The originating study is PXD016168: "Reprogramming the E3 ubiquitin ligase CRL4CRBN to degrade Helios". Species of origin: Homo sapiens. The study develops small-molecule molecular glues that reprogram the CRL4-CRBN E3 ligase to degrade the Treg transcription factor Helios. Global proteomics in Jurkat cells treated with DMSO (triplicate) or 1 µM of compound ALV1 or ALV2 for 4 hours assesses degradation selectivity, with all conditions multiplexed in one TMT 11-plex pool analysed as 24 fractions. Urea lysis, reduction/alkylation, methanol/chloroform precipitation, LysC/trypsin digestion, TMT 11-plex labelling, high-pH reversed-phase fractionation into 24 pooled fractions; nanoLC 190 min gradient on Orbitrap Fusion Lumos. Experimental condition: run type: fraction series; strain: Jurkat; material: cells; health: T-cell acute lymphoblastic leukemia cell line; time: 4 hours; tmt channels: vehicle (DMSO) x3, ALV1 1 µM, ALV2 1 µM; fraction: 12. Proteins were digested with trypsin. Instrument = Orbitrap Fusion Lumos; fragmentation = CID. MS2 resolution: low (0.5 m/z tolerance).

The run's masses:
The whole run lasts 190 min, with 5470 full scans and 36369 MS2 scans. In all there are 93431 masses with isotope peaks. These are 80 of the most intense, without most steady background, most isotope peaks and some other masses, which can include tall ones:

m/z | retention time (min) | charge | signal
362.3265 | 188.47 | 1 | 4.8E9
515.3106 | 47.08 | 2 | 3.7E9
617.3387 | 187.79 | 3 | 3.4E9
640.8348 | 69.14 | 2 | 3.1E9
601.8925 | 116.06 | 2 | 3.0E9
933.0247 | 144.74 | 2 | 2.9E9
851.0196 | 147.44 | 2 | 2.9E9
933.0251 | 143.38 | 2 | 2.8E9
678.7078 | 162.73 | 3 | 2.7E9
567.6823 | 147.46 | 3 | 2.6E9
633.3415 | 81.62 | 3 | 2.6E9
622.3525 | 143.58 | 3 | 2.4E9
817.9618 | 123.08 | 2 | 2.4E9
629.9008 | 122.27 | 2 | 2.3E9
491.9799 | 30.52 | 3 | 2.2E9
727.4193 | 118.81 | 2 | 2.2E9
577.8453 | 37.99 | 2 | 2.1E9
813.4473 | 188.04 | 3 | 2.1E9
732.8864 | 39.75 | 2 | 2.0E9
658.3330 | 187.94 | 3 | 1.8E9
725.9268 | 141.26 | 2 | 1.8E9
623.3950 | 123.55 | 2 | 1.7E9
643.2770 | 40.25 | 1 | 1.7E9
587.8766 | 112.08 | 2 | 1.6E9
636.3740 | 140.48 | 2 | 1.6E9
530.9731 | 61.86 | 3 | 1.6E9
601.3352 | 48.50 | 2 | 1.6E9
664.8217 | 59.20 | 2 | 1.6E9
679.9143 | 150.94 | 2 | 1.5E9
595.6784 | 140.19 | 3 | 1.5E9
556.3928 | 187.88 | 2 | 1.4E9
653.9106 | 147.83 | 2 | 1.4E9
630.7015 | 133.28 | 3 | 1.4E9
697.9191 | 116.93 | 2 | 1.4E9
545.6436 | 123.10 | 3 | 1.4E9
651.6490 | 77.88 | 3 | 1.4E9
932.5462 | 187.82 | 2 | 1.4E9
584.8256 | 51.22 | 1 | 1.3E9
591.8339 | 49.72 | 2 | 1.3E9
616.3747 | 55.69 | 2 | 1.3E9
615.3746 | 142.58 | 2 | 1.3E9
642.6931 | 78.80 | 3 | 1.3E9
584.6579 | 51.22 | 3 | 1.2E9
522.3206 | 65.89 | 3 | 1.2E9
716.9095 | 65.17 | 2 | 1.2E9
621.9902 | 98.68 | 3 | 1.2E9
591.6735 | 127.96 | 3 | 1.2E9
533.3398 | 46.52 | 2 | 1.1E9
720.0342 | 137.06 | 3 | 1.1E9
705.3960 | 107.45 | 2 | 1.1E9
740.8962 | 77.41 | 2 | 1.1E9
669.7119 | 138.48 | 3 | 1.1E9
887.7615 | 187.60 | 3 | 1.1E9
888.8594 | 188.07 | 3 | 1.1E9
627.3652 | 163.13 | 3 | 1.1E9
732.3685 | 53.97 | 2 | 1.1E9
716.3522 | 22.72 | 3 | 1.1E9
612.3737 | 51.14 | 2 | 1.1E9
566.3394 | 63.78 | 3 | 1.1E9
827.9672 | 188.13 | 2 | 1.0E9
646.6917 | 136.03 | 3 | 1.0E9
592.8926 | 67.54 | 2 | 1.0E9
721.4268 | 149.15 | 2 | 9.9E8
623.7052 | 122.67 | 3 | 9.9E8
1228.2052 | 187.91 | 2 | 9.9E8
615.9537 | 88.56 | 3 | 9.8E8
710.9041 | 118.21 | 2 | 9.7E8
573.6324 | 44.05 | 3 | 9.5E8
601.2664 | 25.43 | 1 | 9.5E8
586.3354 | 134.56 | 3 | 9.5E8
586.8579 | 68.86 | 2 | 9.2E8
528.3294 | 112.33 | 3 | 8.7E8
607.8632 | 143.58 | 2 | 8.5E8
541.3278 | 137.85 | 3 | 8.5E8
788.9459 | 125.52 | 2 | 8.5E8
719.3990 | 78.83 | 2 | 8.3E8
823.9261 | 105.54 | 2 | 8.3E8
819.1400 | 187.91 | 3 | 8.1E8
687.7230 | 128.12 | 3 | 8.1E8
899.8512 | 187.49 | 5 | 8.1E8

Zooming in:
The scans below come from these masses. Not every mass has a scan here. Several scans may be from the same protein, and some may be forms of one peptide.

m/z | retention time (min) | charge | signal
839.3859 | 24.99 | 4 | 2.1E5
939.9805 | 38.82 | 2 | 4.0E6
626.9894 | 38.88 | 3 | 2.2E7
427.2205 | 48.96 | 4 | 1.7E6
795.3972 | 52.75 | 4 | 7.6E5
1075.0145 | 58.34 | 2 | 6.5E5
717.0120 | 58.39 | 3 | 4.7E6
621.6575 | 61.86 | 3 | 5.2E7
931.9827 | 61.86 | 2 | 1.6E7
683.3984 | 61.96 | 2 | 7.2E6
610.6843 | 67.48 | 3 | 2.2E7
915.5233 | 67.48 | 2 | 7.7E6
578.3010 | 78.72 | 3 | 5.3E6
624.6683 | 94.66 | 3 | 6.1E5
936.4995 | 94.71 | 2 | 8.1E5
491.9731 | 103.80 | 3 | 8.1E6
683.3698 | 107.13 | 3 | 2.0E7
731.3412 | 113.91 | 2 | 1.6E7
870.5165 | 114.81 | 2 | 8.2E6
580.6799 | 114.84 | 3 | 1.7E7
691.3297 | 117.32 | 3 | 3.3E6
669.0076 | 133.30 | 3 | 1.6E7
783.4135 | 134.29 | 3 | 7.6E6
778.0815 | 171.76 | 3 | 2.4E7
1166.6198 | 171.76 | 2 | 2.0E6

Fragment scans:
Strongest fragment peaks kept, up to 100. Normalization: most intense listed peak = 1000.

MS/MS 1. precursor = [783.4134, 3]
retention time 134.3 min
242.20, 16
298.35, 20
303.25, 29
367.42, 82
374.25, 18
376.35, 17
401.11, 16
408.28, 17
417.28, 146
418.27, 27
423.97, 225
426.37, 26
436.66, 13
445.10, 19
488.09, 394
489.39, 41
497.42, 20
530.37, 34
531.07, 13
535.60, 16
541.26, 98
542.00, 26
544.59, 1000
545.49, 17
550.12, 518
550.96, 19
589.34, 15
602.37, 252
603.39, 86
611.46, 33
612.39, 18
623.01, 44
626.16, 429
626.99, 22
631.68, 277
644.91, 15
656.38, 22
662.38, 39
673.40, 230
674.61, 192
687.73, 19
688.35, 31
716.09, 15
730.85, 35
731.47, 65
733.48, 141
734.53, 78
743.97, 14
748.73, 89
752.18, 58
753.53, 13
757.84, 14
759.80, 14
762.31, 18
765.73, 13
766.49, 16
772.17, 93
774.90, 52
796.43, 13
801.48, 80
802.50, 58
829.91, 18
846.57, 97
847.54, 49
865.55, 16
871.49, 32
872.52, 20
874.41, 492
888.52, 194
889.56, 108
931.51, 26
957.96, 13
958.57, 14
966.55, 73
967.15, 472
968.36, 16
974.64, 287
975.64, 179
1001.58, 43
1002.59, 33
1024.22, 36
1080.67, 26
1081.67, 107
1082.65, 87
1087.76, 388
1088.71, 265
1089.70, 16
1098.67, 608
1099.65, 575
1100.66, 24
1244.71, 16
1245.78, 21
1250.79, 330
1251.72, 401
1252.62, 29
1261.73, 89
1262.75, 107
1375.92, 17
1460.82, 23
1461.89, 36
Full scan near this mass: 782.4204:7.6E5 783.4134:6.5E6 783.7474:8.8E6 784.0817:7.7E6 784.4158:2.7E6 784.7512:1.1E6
Putative peptide: [TMT6plex]-IGM[Oxidation]DALQIYPISQANANQR, probability 0.99
Labelled peaks:
544.59,b8^2
1098.67,y10
550.12,y10^2
874.41,b14^2
626.16,b9^2
488.09,b7^2
1087.76,b18^2 or b8
1250.79,b9
974.64,b7
631.68,y11^2
602.37,y5
673.40,y6
423.97,b6^2
888.52,y8
975.64,b7 M+1
417.28,y3
733.48,b5
889.56,y8 M+1
1081.67,y10-NH3
846.57,b6
1261.73,y11
1082.65,y10-NH3 M+1
603.39,y5 M+1
367.42,b5^2
801.48,y7
734.53,b5 M+1
752.18,y13^2
847.54,b6 M+1
1001.58,y9
662.38,b4
1002.59,y9 M+1
871.49,y8-NH3
303.25,y2
418.27,y3 M+1
1080.67,y10-H2O
1460.82,b11
656.38,y6-NH3
872.52,y8-NH3 M+1

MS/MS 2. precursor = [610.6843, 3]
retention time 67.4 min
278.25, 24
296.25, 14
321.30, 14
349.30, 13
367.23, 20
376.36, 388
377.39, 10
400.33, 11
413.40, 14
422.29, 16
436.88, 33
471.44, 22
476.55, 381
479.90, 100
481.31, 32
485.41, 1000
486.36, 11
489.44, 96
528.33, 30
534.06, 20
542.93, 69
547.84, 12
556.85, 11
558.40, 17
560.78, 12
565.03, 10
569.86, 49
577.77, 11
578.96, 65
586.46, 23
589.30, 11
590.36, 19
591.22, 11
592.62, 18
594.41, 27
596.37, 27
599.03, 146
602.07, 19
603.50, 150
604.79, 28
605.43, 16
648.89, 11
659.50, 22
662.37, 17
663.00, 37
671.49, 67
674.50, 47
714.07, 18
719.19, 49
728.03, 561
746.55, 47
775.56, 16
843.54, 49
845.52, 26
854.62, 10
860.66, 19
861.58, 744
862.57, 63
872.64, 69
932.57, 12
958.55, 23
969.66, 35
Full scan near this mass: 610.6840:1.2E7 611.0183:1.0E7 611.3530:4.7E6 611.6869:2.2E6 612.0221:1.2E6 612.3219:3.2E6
Putative peptide: [TMT6plex]-GIASTSDPPTANIK[TMT6plex], probability 0.99
Labelled peaks:
485.41,y7^2
861.58,b7
728.03,b13^2
376.36,y1
476.55,y7-H2O^2
603.50,y3
479.90,b8^2
489.44,y2
542.93,y8^2
872.64,y6
578.96,b10^2
862.57,b7 M+1
569.86,b10-H2O^2
843.54,b7-H2O
674.50,y4
746.55,b6
969.66,y7
436.88,y6^2
528.33,b9^2
958.55,b8
659.50,b5
377.39,y1 M+1

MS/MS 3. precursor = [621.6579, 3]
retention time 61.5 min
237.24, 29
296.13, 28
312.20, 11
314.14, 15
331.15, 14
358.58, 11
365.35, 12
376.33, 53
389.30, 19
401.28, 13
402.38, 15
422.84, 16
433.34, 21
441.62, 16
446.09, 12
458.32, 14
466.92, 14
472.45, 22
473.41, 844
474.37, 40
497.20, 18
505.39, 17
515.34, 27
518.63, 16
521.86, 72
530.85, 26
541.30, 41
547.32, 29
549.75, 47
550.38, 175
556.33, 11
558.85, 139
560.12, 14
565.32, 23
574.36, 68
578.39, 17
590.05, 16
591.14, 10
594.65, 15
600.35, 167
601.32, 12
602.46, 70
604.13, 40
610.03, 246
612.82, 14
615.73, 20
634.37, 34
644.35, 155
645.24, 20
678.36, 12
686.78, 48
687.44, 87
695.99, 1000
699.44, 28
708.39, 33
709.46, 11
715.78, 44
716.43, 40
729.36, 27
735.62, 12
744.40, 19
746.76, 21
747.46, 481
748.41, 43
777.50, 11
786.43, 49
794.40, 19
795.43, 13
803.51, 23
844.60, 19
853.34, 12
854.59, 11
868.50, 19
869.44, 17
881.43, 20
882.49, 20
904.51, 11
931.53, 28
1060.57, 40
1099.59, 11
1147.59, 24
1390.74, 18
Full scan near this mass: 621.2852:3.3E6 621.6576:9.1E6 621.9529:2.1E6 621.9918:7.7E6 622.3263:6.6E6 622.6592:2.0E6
Putative peptide: [TMT6plex]-DMASLPSESNEPK[TMT6plex], probability 0.99
Labelled peaks:
695.99,b11^2
473.41,y2
747.46,b5
558.85,y8^2
521.86,b8-H2O^2
602.46,y3
574.36,b9^2
376.33,y1
786.43,y5-NH3
748.41,b5 M+1
1060.57,b8
716.43,y4
474.37,y2 M+1
634.37,b4
237.24,y2^2
547.32,b3
699.44,y4-NH3
931.53,b7
729.36,b5-H2O
530.85,b8^2
1147.59,b9
803.51,y5
565.32,b9-H2O^2
1390.74,b11

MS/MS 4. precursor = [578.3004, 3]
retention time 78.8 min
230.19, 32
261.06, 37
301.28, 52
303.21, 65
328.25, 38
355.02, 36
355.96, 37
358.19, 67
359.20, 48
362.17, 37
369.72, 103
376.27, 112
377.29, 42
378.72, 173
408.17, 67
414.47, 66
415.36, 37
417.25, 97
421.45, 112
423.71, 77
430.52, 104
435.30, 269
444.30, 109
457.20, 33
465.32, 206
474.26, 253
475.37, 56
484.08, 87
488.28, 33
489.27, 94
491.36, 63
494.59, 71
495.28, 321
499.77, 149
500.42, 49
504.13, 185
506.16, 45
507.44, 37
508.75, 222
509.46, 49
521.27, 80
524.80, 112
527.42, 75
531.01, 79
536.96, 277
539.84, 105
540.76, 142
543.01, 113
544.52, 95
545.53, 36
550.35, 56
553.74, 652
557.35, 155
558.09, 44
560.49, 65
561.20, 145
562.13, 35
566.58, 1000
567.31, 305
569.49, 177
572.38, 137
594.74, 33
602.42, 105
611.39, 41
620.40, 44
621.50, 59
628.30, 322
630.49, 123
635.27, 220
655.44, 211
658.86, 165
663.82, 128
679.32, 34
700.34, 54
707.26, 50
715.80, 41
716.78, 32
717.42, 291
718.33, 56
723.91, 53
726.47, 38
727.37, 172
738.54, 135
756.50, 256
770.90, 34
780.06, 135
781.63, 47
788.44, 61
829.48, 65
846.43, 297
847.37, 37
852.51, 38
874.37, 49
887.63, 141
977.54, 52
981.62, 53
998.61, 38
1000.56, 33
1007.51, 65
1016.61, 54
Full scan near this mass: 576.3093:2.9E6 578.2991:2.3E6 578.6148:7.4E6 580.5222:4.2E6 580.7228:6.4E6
Putative peptide: [TMT6plex]-ALLQTMEDQGNQR, probability 0.99
Labelled peaks:
566.58,b8^2
846.43,y7
435.30,b6-H2O^2
756.50,b5
474.26,y4
508.75,b7^2
655.44,b4
658.86,b10^2
557.35,b8-H2O^2
499.77,b7-H2O^2
887.63,b6
572.38,p-H2O^3
738.54,b5-H2O
780.06,b12^2
630.49,b9^2
444.30,b6^2
539.84,y9^2
602.42,y5
417.25,y3
489.27,y8^2
423.71,y7^2
527.42,b3
303.21,y2
475.37,y4 M+1
1016.61,b7
301.28,b1
977.54,y8
998.61,b7-H2O
847.37,y7 M+1
457.20,y4-NH3

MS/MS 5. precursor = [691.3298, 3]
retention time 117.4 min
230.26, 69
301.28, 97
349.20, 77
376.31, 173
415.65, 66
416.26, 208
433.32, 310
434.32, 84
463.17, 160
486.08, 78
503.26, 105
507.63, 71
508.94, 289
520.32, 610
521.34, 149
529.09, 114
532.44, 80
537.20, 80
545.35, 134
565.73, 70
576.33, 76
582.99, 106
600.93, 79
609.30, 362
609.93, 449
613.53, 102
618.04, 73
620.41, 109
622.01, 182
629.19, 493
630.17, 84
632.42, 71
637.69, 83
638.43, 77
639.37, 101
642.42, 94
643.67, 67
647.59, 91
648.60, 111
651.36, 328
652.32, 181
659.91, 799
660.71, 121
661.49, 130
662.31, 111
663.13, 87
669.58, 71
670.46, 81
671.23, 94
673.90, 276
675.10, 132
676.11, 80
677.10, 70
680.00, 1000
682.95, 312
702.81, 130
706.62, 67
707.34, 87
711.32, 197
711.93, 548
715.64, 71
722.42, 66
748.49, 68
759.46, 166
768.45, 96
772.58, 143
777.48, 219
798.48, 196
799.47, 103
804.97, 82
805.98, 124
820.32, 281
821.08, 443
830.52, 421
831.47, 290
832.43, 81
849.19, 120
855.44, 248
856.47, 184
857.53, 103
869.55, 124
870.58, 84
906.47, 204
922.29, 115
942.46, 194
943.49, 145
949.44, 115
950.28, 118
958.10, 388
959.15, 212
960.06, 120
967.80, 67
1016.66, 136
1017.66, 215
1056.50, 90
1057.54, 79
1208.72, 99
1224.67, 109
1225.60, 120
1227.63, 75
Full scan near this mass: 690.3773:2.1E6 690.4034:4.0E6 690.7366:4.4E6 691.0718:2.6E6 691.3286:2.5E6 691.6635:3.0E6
Putative peptide: [TMT6plex]-ALSEEAWNSGFMGNSSR, probability 0.99
Labelled peaks:
520.32,y5
629.19,b10-H2O^2
821.08,y15-H2O^2
830.52,b6
609.30,b9^2
651.36,y6
831.47,b6 M+1
855.44,y8
711.32,b11^2
798.48,y7
942.46,y9
622.01,y11^2
652.32,y6 M+1
759.46,b5
521.34,y5 M+1
943.49,y9 M+1
1016.66,b7
1225.60,y11-NH3
949.44,b16^2
529.09,y10^2
503.26,y5-NH3
799.47,y7 M+1
301.28,b1
1056.50,y10
349.20,y3
565.73,b8^2

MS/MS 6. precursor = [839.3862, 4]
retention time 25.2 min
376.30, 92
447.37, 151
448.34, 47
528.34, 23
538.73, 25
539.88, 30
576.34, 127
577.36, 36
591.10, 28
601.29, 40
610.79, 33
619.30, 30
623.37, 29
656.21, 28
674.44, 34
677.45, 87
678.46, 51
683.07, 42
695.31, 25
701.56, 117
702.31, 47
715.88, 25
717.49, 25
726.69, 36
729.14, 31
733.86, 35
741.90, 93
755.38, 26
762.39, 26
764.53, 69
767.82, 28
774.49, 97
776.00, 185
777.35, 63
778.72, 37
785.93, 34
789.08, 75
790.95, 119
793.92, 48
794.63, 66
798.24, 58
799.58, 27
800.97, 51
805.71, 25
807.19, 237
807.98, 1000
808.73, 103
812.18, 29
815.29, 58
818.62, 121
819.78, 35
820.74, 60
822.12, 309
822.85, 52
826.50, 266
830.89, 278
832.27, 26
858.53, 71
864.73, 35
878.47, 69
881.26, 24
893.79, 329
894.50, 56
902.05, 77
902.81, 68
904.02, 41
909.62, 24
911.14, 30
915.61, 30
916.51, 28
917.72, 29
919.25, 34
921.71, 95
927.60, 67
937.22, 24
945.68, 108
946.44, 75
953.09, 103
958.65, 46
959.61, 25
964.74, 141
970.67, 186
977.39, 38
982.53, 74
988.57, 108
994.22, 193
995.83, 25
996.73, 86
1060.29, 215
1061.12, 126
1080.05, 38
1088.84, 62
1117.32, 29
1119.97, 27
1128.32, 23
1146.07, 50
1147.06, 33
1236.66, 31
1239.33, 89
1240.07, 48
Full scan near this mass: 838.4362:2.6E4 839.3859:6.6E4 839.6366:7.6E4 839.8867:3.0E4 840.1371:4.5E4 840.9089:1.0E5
Putative peptide: [TMT6plex]-SPC[Carbamidomethyl]AGSTSLSHSPGC[Carbamidomethyl]SSTQGN[Deamidated]GENSTEAK[TMT6plex], probability 0.80; or [TMT6plex]-SPC[Carbamidomethyl]AGSTSLSHSPGC[Carbamidomethyl]SSTQ[Deamidated]GNGENSTEAK[TMT6plex], probability 0.05; or other, probability 0.15
Labelled peaks (top candidate):
1060.29,b19^2
447.37,y2
576.34,y3
701.56,b12^2
945.68,b17^2
376.30,y1
1239.33,b23^2
677.45,y4
764.53,y5
878.47,y6
678.46,y4 M+1
448.34,y2 M+1
577.36,y3 M+1
1236.66,y10

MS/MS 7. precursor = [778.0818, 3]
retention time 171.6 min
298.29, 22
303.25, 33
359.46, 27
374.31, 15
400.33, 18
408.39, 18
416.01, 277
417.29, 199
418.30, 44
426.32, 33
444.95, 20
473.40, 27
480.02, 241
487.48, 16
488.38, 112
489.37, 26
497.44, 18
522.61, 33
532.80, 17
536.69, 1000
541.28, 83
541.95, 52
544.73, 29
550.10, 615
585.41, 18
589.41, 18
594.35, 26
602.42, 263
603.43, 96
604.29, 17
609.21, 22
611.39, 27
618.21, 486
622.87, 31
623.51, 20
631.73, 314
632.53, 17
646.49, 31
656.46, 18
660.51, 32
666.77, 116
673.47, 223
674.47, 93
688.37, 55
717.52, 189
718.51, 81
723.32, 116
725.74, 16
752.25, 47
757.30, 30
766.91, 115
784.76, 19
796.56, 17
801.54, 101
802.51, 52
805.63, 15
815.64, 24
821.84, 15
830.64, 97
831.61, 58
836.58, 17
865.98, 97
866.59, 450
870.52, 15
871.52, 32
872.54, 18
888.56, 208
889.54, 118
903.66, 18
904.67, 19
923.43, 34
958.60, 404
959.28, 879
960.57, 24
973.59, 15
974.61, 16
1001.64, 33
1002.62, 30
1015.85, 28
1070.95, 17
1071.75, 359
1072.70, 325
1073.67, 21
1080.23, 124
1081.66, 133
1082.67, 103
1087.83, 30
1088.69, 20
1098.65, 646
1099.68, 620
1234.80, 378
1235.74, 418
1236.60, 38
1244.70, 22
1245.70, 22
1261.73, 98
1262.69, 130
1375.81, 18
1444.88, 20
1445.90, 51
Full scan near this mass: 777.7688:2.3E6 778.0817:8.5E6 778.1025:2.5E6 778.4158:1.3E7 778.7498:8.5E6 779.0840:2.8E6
Relative to scan 1, this peptide measures about 15.99 Da lighter. Shared peaks include that scan's y7, y8, y9, y10, y10^2, y11, y11^2 and y13^2. Moved by the same mass, divided by the ion's charge: scan 1's b4 to 646.49, b5 to 717.52, b6^2 to 416.01, b7^2 to 480.02, b9 to 1234.80.
Putative peptide: [TMT6plex]-IGMDALQIYPISQANANQR, probability 0.99
Labelled peaks:
1098.65,y10
550.10,y10^2
618.21,b9^2
958.60,b7 or b16^2
1234.80,b9
1071.75,b8
631.73,y11^2
416.01,b6^2
602.42,y5
480.02,b7^2
673.47,y6
888.56,y8
417.29,y3
717.52,b5
1081.66,y10-NH3
889.54,y8 M+1
723.32,b11^2
666.77,b10^2
766.91,b12^2
488.38,y4
1082.67,y10-NH3 M+1
801.54,y7
1261.73,y11
830.64,b6 or b13^2
865.98,b14^2
603.43,y5 M+1
674.47,y6 M+1
718.51,b5 M+1
802.51,y7 M+1
752.25,y13^2
418.30,y3 M+1
1001.64,y9
303.25,y2
871.52,y8-NH3
646.49,b4
1015.85,b17^2
489.37,y4 M+1
1244.70,y11-NH3
1245.70,y11-NH3 M+1
1444.88,b11
872.54,y8-NH3 M+1

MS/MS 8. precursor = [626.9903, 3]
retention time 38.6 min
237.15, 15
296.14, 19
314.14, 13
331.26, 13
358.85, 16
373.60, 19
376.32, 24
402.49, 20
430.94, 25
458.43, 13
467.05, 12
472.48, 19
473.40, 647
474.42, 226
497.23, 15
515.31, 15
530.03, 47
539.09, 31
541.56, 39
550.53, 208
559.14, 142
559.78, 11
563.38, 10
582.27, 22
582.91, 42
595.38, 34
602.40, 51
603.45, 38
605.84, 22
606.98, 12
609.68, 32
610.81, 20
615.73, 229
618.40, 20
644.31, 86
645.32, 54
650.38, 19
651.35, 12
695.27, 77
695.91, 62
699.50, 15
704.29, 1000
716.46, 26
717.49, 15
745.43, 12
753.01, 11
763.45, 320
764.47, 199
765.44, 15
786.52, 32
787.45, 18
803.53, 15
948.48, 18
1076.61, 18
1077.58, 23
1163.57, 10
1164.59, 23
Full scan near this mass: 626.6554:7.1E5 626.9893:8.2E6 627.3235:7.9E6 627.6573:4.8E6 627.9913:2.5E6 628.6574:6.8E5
Relative to scan 3, the neutral mass is about 16.00 Da heavier. Shared peaks include that scan's y1, y2, y3, y4 and y8^2. Shifted by that mass, divided by the ion's charge: scan 3's b5 to 763.45, b8^2 to 539.09, b9 to 1163.57, b9^2 to 582.27, b11^2 to 704.29.
Putative peptide: [TMT6plex]-DM[Oxidation]ASLPSESNEPK[TMT6plex], probability 0.99
Labelled peaks:
704.29,b11^2
473.40,y2
763.45,b5
615.73,y9^2
764.47,b5 M+1
559.14,y8^2
602.40,y3
530.03,b8-H2O^2
786.52,y5-NH3
539.09,b8^2
716.46,y4
430.94,b6^2
376.32,y1
582.27,b9^2
402.49,y5^2
787.45,y5-NH3 M+1
717.49,y4 M+1
1163.57,b9

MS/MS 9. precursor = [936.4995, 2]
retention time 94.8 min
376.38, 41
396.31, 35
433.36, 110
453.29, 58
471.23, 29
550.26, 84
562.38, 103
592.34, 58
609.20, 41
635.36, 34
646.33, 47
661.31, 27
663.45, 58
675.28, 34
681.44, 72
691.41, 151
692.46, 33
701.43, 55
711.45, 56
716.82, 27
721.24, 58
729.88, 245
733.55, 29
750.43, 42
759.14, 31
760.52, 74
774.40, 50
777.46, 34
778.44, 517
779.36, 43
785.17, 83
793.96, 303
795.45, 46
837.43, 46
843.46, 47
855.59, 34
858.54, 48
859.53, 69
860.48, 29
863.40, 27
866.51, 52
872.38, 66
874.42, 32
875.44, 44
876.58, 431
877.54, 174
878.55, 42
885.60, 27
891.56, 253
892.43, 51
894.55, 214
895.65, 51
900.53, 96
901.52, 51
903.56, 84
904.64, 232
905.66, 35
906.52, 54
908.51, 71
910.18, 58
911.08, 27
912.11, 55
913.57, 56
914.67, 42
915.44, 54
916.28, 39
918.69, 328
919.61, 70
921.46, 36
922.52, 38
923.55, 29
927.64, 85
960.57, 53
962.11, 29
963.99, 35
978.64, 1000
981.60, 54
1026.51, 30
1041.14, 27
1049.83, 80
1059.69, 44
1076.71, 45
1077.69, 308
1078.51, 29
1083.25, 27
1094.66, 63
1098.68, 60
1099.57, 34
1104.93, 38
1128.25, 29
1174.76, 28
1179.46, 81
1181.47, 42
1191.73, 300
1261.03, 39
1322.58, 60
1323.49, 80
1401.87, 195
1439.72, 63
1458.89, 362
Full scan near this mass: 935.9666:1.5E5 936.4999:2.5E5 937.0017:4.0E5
Putative peptide: EGVQGPLNVSLSEEGK[TMT6plex], probability 0.99
Labelled peaks:
978.64,y7
778.44,y5
876.58,b9-H2O
1458.89,y12
1077.69,y8
793.96,y13^2
1191.73,y9
891.56,y6
729.88,y12^2
894.55,b9
1401.87,y11
691.41,y4
433.36,y2
562.38,y3
927.64,p-H2O^2
550.26,b6-H2O
785.17,y13-H2O^2
760.52,y5-H2O
681.44,b7
1094.66,b11
1439.72,b14
663.45,b7-H2O
453.29,b5-H2O
981.60,b10
960.57,y7-H2O
866.51,a9
895.65,b9 M+1
892.43,y6 M+1
795.45,b8
1076.71,b11-H2O
1059.69,y8-H2O
779.36,y5 M+1
376.38,y1
396.31,b4-H2O
777.46,b8-H2O
692.46,y4 M+1
471.23,b5
1078.51,y8 M+1

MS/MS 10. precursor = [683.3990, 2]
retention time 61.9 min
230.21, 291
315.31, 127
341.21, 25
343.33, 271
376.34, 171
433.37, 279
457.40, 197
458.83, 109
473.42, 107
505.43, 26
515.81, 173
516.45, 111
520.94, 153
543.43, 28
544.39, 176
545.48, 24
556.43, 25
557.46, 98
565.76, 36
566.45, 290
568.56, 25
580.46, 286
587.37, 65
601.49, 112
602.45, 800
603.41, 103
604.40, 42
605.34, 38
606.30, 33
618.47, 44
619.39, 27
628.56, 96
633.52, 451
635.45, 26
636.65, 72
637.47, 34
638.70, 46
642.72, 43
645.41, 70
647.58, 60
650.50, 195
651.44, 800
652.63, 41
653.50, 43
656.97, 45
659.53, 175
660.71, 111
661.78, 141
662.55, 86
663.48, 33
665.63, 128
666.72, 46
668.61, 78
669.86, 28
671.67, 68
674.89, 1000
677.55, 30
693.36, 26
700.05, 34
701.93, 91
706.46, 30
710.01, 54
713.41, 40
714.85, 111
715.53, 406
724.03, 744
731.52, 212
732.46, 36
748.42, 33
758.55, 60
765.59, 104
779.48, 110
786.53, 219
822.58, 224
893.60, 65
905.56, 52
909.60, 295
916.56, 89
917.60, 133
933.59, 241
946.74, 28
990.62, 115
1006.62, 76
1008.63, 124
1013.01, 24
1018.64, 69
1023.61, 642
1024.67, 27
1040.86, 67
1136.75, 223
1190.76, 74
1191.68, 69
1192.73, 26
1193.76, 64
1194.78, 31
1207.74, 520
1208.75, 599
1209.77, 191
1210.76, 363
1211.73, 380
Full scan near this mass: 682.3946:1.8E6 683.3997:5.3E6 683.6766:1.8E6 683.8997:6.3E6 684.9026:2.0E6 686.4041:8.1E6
Putative peptide: [TMT6plex]-LNSGNAFGK[TMT6plex], probability 0.99
Labelled peaks:
674.89,p-H2O^2
651.44,y4
1023.61,y8
715.53,b5
909.60,y7
580.46,y3
433.37,y2
343.33,b1
933.59,b7
822.58,y6
786.53,b6
457.40,b2
544.39,b3
376.34,y1
315.31,a1
990.62,b8
601.49,b4
516.45,a3
765.59,y5
916.56,b7-NH3
1006.62,y8-NH3
758.55,a6
905.56,a7
652.63,y4 M+1
748.42,y5-NH3
1024.67,y8 M+1
545.48,b3 M+1

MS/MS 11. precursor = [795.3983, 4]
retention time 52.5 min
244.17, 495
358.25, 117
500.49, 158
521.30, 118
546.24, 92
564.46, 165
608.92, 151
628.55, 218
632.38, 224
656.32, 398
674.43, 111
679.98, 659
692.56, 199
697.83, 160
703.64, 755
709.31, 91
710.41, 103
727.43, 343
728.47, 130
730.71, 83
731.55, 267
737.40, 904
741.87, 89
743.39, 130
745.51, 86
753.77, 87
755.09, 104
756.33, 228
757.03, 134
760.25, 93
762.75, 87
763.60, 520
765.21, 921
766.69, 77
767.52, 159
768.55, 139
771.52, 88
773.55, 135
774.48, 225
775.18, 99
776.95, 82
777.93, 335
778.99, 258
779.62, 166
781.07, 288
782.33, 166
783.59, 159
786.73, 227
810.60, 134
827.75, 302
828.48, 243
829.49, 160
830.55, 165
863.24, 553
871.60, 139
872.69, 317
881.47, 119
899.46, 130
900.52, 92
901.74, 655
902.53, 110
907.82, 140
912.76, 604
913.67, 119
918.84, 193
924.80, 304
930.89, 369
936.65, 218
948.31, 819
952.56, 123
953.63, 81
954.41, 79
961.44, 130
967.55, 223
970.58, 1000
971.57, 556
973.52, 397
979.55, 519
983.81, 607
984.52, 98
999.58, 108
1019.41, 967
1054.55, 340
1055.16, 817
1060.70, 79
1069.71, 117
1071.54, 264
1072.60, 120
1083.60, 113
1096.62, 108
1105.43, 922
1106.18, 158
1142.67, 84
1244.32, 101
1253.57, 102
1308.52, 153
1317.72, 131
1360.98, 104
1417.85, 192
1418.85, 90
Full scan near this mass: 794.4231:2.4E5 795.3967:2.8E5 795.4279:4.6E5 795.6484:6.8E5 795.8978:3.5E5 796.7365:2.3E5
Putative peptide: [TMT6plex]-QEQQQQQQQQAAAVAAAATPQAQSSQPQ, probability 0.90
Labelled peaks:
970.58,y9
1019.41,b17^2
1105.43,b19^2
948.31,b15^2
983.81,b16^2
912.76,b14^2
971.57,y9 M+1
244.17,y2
1054.55,b18^2
1071.54,y10
871.60,b5
743.39,b4
1072.60,y10 M+1
358.25,b1
674.43,y6
999.58,b6
1360.98,b24^2
1244.32,b22-H2O^2
546.24,y5
745.51,y7
1142.67,y11

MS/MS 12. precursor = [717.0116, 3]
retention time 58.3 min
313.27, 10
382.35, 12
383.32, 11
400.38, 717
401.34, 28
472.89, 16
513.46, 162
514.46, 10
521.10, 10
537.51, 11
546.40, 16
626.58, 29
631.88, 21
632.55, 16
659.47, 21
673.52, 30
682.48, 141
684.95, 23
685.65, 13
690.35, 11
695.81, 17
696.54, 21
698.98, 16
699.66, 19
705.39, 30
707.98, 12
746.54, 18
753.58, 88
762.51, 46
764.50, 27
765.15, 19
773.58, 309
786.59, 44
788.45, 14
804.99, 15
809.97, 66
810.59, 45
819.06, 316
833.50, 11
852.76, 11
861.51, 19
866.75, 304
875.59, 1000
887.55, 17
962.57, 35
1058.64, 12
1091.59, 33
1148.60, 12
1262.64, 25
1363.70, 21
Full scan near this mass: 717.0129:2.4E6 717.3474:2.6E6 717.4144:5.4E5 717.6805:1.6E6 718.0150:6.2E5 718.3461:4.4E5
Putative peptide: [TMT6plex]-MAAENSEEGNTC[Carbamidomethyl]IIPQR, probability 0.99
Labelled peaks:
875.59,b14^2
400.38,y3
819.06,b13^2
866.75,b14-H2O^2
513.46,y4
682.48,b11^2
753.58,b12-H2O^2
809.97,b13-H2O^2
762.51,b12^2
786.59,y6
962.57,b7
1091.59,b8
673.52,b11-H2O^2
626.58,y5
401.34,y3 M+1
1262.64,b10
631.88,b10^2
1363.70,b11
1148.60,b9
1058.64,y9
514.46,y4 M+1

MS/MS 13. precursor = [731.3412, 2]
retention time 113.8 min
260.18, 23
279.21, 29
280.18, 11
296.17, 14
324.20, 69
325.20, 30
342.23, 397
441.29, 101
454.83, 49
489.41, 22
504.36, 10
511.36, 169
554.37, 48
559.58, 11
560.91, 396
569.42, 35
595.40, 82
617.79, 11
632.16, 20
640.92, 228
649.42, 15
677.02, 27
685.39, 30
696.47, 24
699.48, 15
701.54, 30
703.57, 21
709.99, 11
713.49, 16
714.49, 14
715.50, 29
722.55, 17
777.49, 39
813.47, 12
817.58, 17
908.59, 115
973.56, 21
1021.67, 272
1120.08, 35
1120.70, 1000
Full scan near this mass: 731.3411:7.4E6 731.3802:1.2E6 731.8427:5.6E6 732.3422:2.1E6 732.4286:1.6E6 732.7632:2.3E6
Putative peptide: [TMT6plex]-STAC[Carbamidomethyl]QMLVC[Carbamidomethyl]Y, probability 0.99
Labelled peaks:
1120.70,b8
342.23,y2
1021.67,b7
908.59,b6
441.29,y3
324.20,y2-H2O
554.37,y4
777.49,b5
685.39,y5
489.41,b3
973.56,y7
649.42,b4

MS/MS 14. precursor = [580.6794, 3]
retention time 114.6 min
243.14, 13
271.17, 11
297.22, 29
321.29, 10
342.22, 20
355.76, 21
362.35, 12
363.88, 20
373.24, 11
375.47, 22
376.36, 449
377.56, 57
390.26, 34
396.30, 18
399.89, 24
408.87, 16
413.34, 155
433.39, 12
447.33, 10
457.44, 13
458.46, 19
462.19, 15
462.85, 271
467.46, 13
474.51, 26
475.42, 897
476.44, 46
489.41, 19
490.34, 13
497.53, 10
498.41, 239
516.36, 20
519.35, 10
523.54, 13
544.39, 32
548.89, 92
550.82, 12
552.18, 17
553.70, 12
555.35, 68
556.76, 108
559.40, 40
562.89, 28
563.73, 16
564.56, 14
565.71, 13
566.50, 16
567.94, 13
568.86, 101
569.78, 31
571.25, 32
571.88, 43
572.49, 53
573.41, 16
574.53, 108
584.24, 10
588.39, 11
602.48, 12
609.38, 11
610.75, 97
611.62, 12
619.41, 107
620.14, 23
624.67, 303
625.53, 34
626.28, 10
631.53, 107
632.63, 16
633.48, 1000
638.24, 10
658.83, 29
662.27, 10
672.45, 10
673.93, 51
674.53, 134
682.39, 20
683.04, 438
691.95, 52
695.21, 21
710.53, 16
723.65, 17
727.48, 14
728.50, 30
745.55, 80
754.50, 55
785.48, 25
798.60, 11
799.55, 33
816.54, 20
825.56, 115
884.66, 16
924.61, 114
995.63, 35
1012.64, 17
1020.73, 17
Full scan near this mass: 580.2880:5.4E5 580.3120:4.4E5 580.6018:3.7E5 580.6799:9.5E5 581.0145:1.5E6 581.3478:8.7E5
Putative peptide: [TMT6plex]-C[Carbamidomethyl]PGPLAVANGVVK[TMT6plex], probability 0.99
Labelled peaks:
633.48,b11^2
475.42,y2
376.36,y1
683.04,b12^2
624.67,b11-H2O^2
462.85,b7^2
498.41,b8^2
413.34,b6^2
825.56,b6
924.61,b7
574.53,y3
631.53,y4
745.55,y5
555.35,b9^2
754.50,b5
673.93,b12-H2O^2
476.44,y2 M+1
995.63,b8
390.26,b1
799.55,y6-NH3
544.39,b3
728.50,y5-NH3
816.54,y6
632.63,y4 M+1

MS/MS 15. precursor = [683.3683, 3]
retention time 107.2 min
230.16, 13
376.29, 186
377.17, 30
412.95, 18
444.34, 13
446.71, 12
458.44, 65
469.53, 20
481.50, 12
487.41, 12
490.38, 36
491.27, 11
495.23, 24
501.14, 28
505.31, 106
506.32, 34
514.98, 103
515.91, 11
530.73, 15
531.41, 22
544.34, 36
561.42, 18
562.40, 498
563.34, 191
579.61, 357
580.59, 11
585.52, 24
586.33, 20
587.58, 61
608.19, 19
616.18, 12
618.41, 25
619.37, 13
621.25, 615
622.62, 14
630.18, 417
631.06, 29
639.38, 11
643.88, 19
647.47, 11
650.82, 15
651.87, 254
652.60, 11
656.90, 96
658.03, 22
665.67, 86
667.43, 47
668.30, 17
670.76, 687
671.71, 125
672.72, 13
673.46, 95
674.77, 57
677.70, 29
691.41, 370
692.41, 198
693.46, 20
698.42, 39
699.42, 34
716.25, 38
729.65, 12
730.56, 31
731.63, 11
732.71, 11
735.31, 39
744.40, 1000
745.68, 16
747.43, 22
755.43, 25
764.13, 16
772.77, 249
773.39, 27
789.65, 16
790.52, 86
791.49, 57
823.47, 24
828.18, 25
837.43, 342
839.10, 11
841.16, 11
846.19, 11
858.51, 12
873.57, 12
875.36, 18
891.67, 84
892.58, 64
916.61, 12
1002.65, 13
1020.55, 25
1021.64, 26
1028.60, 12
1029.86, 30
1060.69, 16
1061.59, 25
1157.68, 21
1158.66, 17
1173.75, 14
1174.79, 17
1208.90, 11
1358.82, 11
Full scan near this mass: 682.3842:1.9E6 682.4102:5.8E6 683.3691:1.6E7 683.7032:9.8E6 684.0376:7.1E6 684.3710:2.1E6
Putative peptide: [TMT6plex]-FHAIGC[Carbamidomethyl]LETVEGEK[TMT6plex], probability 0.99
Labelled peaks:
562.40,y3
630.18,b9^2
691.41,y4
579.61,b8^2
772.77,b12^2
692.41,y4 M+1
563.34,y3 M+1
376.29,y1
505.31,y2
514.98,b7^2
673.46,y4-H2O
790.52,y5
891.67,y6
458.44,b6^2
791.49,y5 M+1
698.42,b4
544.34,y3-H2O
506.32,y2 M+1
773.39,y5-NH3
755.43,b5
1020.55,y7
585.52,b3
1157.68,b8
1158.66,b8 M+1

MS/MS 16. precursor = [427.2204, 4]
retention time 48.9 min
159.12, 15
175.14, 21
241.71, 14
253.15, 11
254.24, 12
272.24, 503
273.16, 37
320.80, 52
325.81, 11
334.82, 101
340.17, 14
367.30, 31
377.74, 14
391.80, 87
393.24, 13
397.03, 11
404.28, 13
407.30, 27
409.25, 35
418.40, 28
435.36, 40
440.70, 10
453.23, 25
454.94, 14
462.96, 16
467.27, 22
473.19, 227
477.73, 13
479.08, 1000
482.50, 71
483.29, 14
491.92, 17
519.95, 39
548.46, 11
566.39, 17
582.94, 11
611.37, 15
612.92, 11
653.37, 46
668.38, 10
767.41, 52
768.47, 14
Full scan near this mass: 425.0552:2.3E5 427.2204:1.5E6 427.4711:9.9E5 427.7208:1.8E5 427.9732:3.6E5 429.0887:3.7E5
Putative peptide: [TMT6plex]-HDWNSLLSHDPR, probability 0.99
Labelled peaks:
479.08,b10^3
272.24,y2
473.19,b10-H2O^3
334.82,b3^2
391.80,b4^2
435.36,b5^2
519.95,y9^2
409.25,y10^3
367.30,b1
175.14,y1

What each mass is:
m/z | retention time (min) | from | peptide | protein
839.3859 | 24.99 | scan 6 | [TMT6plex]-SPC[Carbamidomethyl]AGSTSLSHSPGC[Carbamidomethyl]SSTQGN[Deamidated]GENSTEAK[TMT6plex] (site uncertain) | LCOR
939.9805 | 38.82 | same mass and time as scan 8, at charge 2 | [TMT6plex]-DM[Oxidation]ASLPSESNEPK[TMT6plex] | SEC23IP
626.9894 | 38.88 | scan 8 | [TMT6plex]-DM[Oxidation]ASLPSESNEPK[TMT6plex] | SEC23IP
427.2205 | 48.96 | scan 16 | [TMT6plex]-HDWNSLLSHDPR | FOXRED2
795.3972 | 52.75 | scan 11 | [TMT6plex]-QEQQQQQQQQAAAVAAAATPQAQSSQPQ | BRD4
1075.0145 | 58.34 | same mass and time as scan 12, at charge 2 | [TMT6plex]-MAAENSEEGNTC[Carbamidomethyl]IIPQR | LCOR
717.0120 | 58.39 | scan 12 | [TMT6plex]-MAAENSEEGNTC[Carbamidomethyl]IIPQR | LCOR
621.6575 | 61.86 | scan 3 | [TMT6plex]-DMASLPSESNEPK[TMT6plex] | SEC23IP
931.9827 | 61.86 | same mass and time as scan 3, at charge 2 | [TMT6plex]-DMASLPSESNEPK[TMT6plex] | SEC23IP
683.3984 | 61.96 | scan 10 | [TMT6plex]-LNSGNAFGK[TMT6plex] | FOXRED2
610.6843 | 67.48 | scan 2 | [TMT6plex]-GIASTSDPPTANIK[TMT6plex] | TPR
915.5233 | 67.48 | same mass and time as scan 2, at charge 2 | [TMT6plex]-GIASTSDPPTANIK[TMT6plex] | TPR
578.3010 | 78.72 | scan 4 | [TMT6plex]-ALLQTMEDQGNQR | IPO5
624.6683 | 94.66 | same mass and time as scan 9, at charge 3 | EGVQGPLNVSLSEEGK[TMT6plex] | TPR
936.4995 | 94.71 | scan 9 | EGVQGPLNVSLSEEGK[TMT6plex] | TPR
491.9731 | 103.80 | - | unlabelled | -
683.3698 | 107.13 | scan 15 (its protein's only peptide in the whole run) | [TMT6plex]-FHAIGC[Carbamidomethyl]LETVEGEK[TMT6plex] | TRAF2 (rests on one peptide)
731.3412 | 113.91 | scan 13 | [TMT6plex]-STAC[Carbamidomethyl]QMLVC[Carbamidomethyl]Y | IPO5
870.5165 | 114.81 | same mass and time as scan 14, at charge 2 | [TMT6plex]-C[Carbamidomethyl]PGPLAVANGVVK[TMT6plex] | SEC23IP
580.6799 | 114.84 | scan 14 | [TMT6plex]-C[Carbamidomethyl]PGPLAVANGVVK[TMT6plex] | SEC23IP
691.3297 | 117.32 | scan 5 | [TMT6plex]-ALSEEAWNSGFMGNSSR | LCOR
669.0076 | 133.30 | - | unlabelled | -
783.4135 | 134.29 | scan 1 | [TMT6plex]-IGM[Oxidation]DALQIYPISQANANQR | DHX38
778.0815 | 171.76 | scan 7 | [TMT6plex]-IGMDALQIYPISQANANQR | DHX38
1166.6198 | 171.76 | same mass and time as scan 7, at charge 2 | [TMT6plex]-IGMDALQIYPISQANANQR | DHX38

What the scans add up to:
- Scans 2 and 9: 2 peptides of Nucleoprotein TPR (TPR, P12270). These scans cover residues 1176-1191 and 1657-1670 of its 2363 residues.
- Scans 3, 8 and 14: 2 peptides of SEC23-interacting protein (SEC23IP, Q9Y6Y8). These scans cover residues 604-616 and 734-746 of its 1000 residues.
- Scans 4 and 13: 2 peptides of Importin-5 (IPO5, O00410). These scans cover residues 445-457 and 679-688 of its 1097 residues.
- Scans 5, 6 and 12: 3 peptides of Isoform 3 of Ligand-dependent corepressor (LCOR, Q96JN0-3). These scans cover residues 90-118, 325-341 and 346-362 of its 1557 residues.
- Scans 10 and 16: 2 peptides of FAD-dependent oxidoreductase domain-containing protein 2 (FOXRED2, Q8IWF2). These scans cover residues 97-108 and 354-362 of its 684 residues.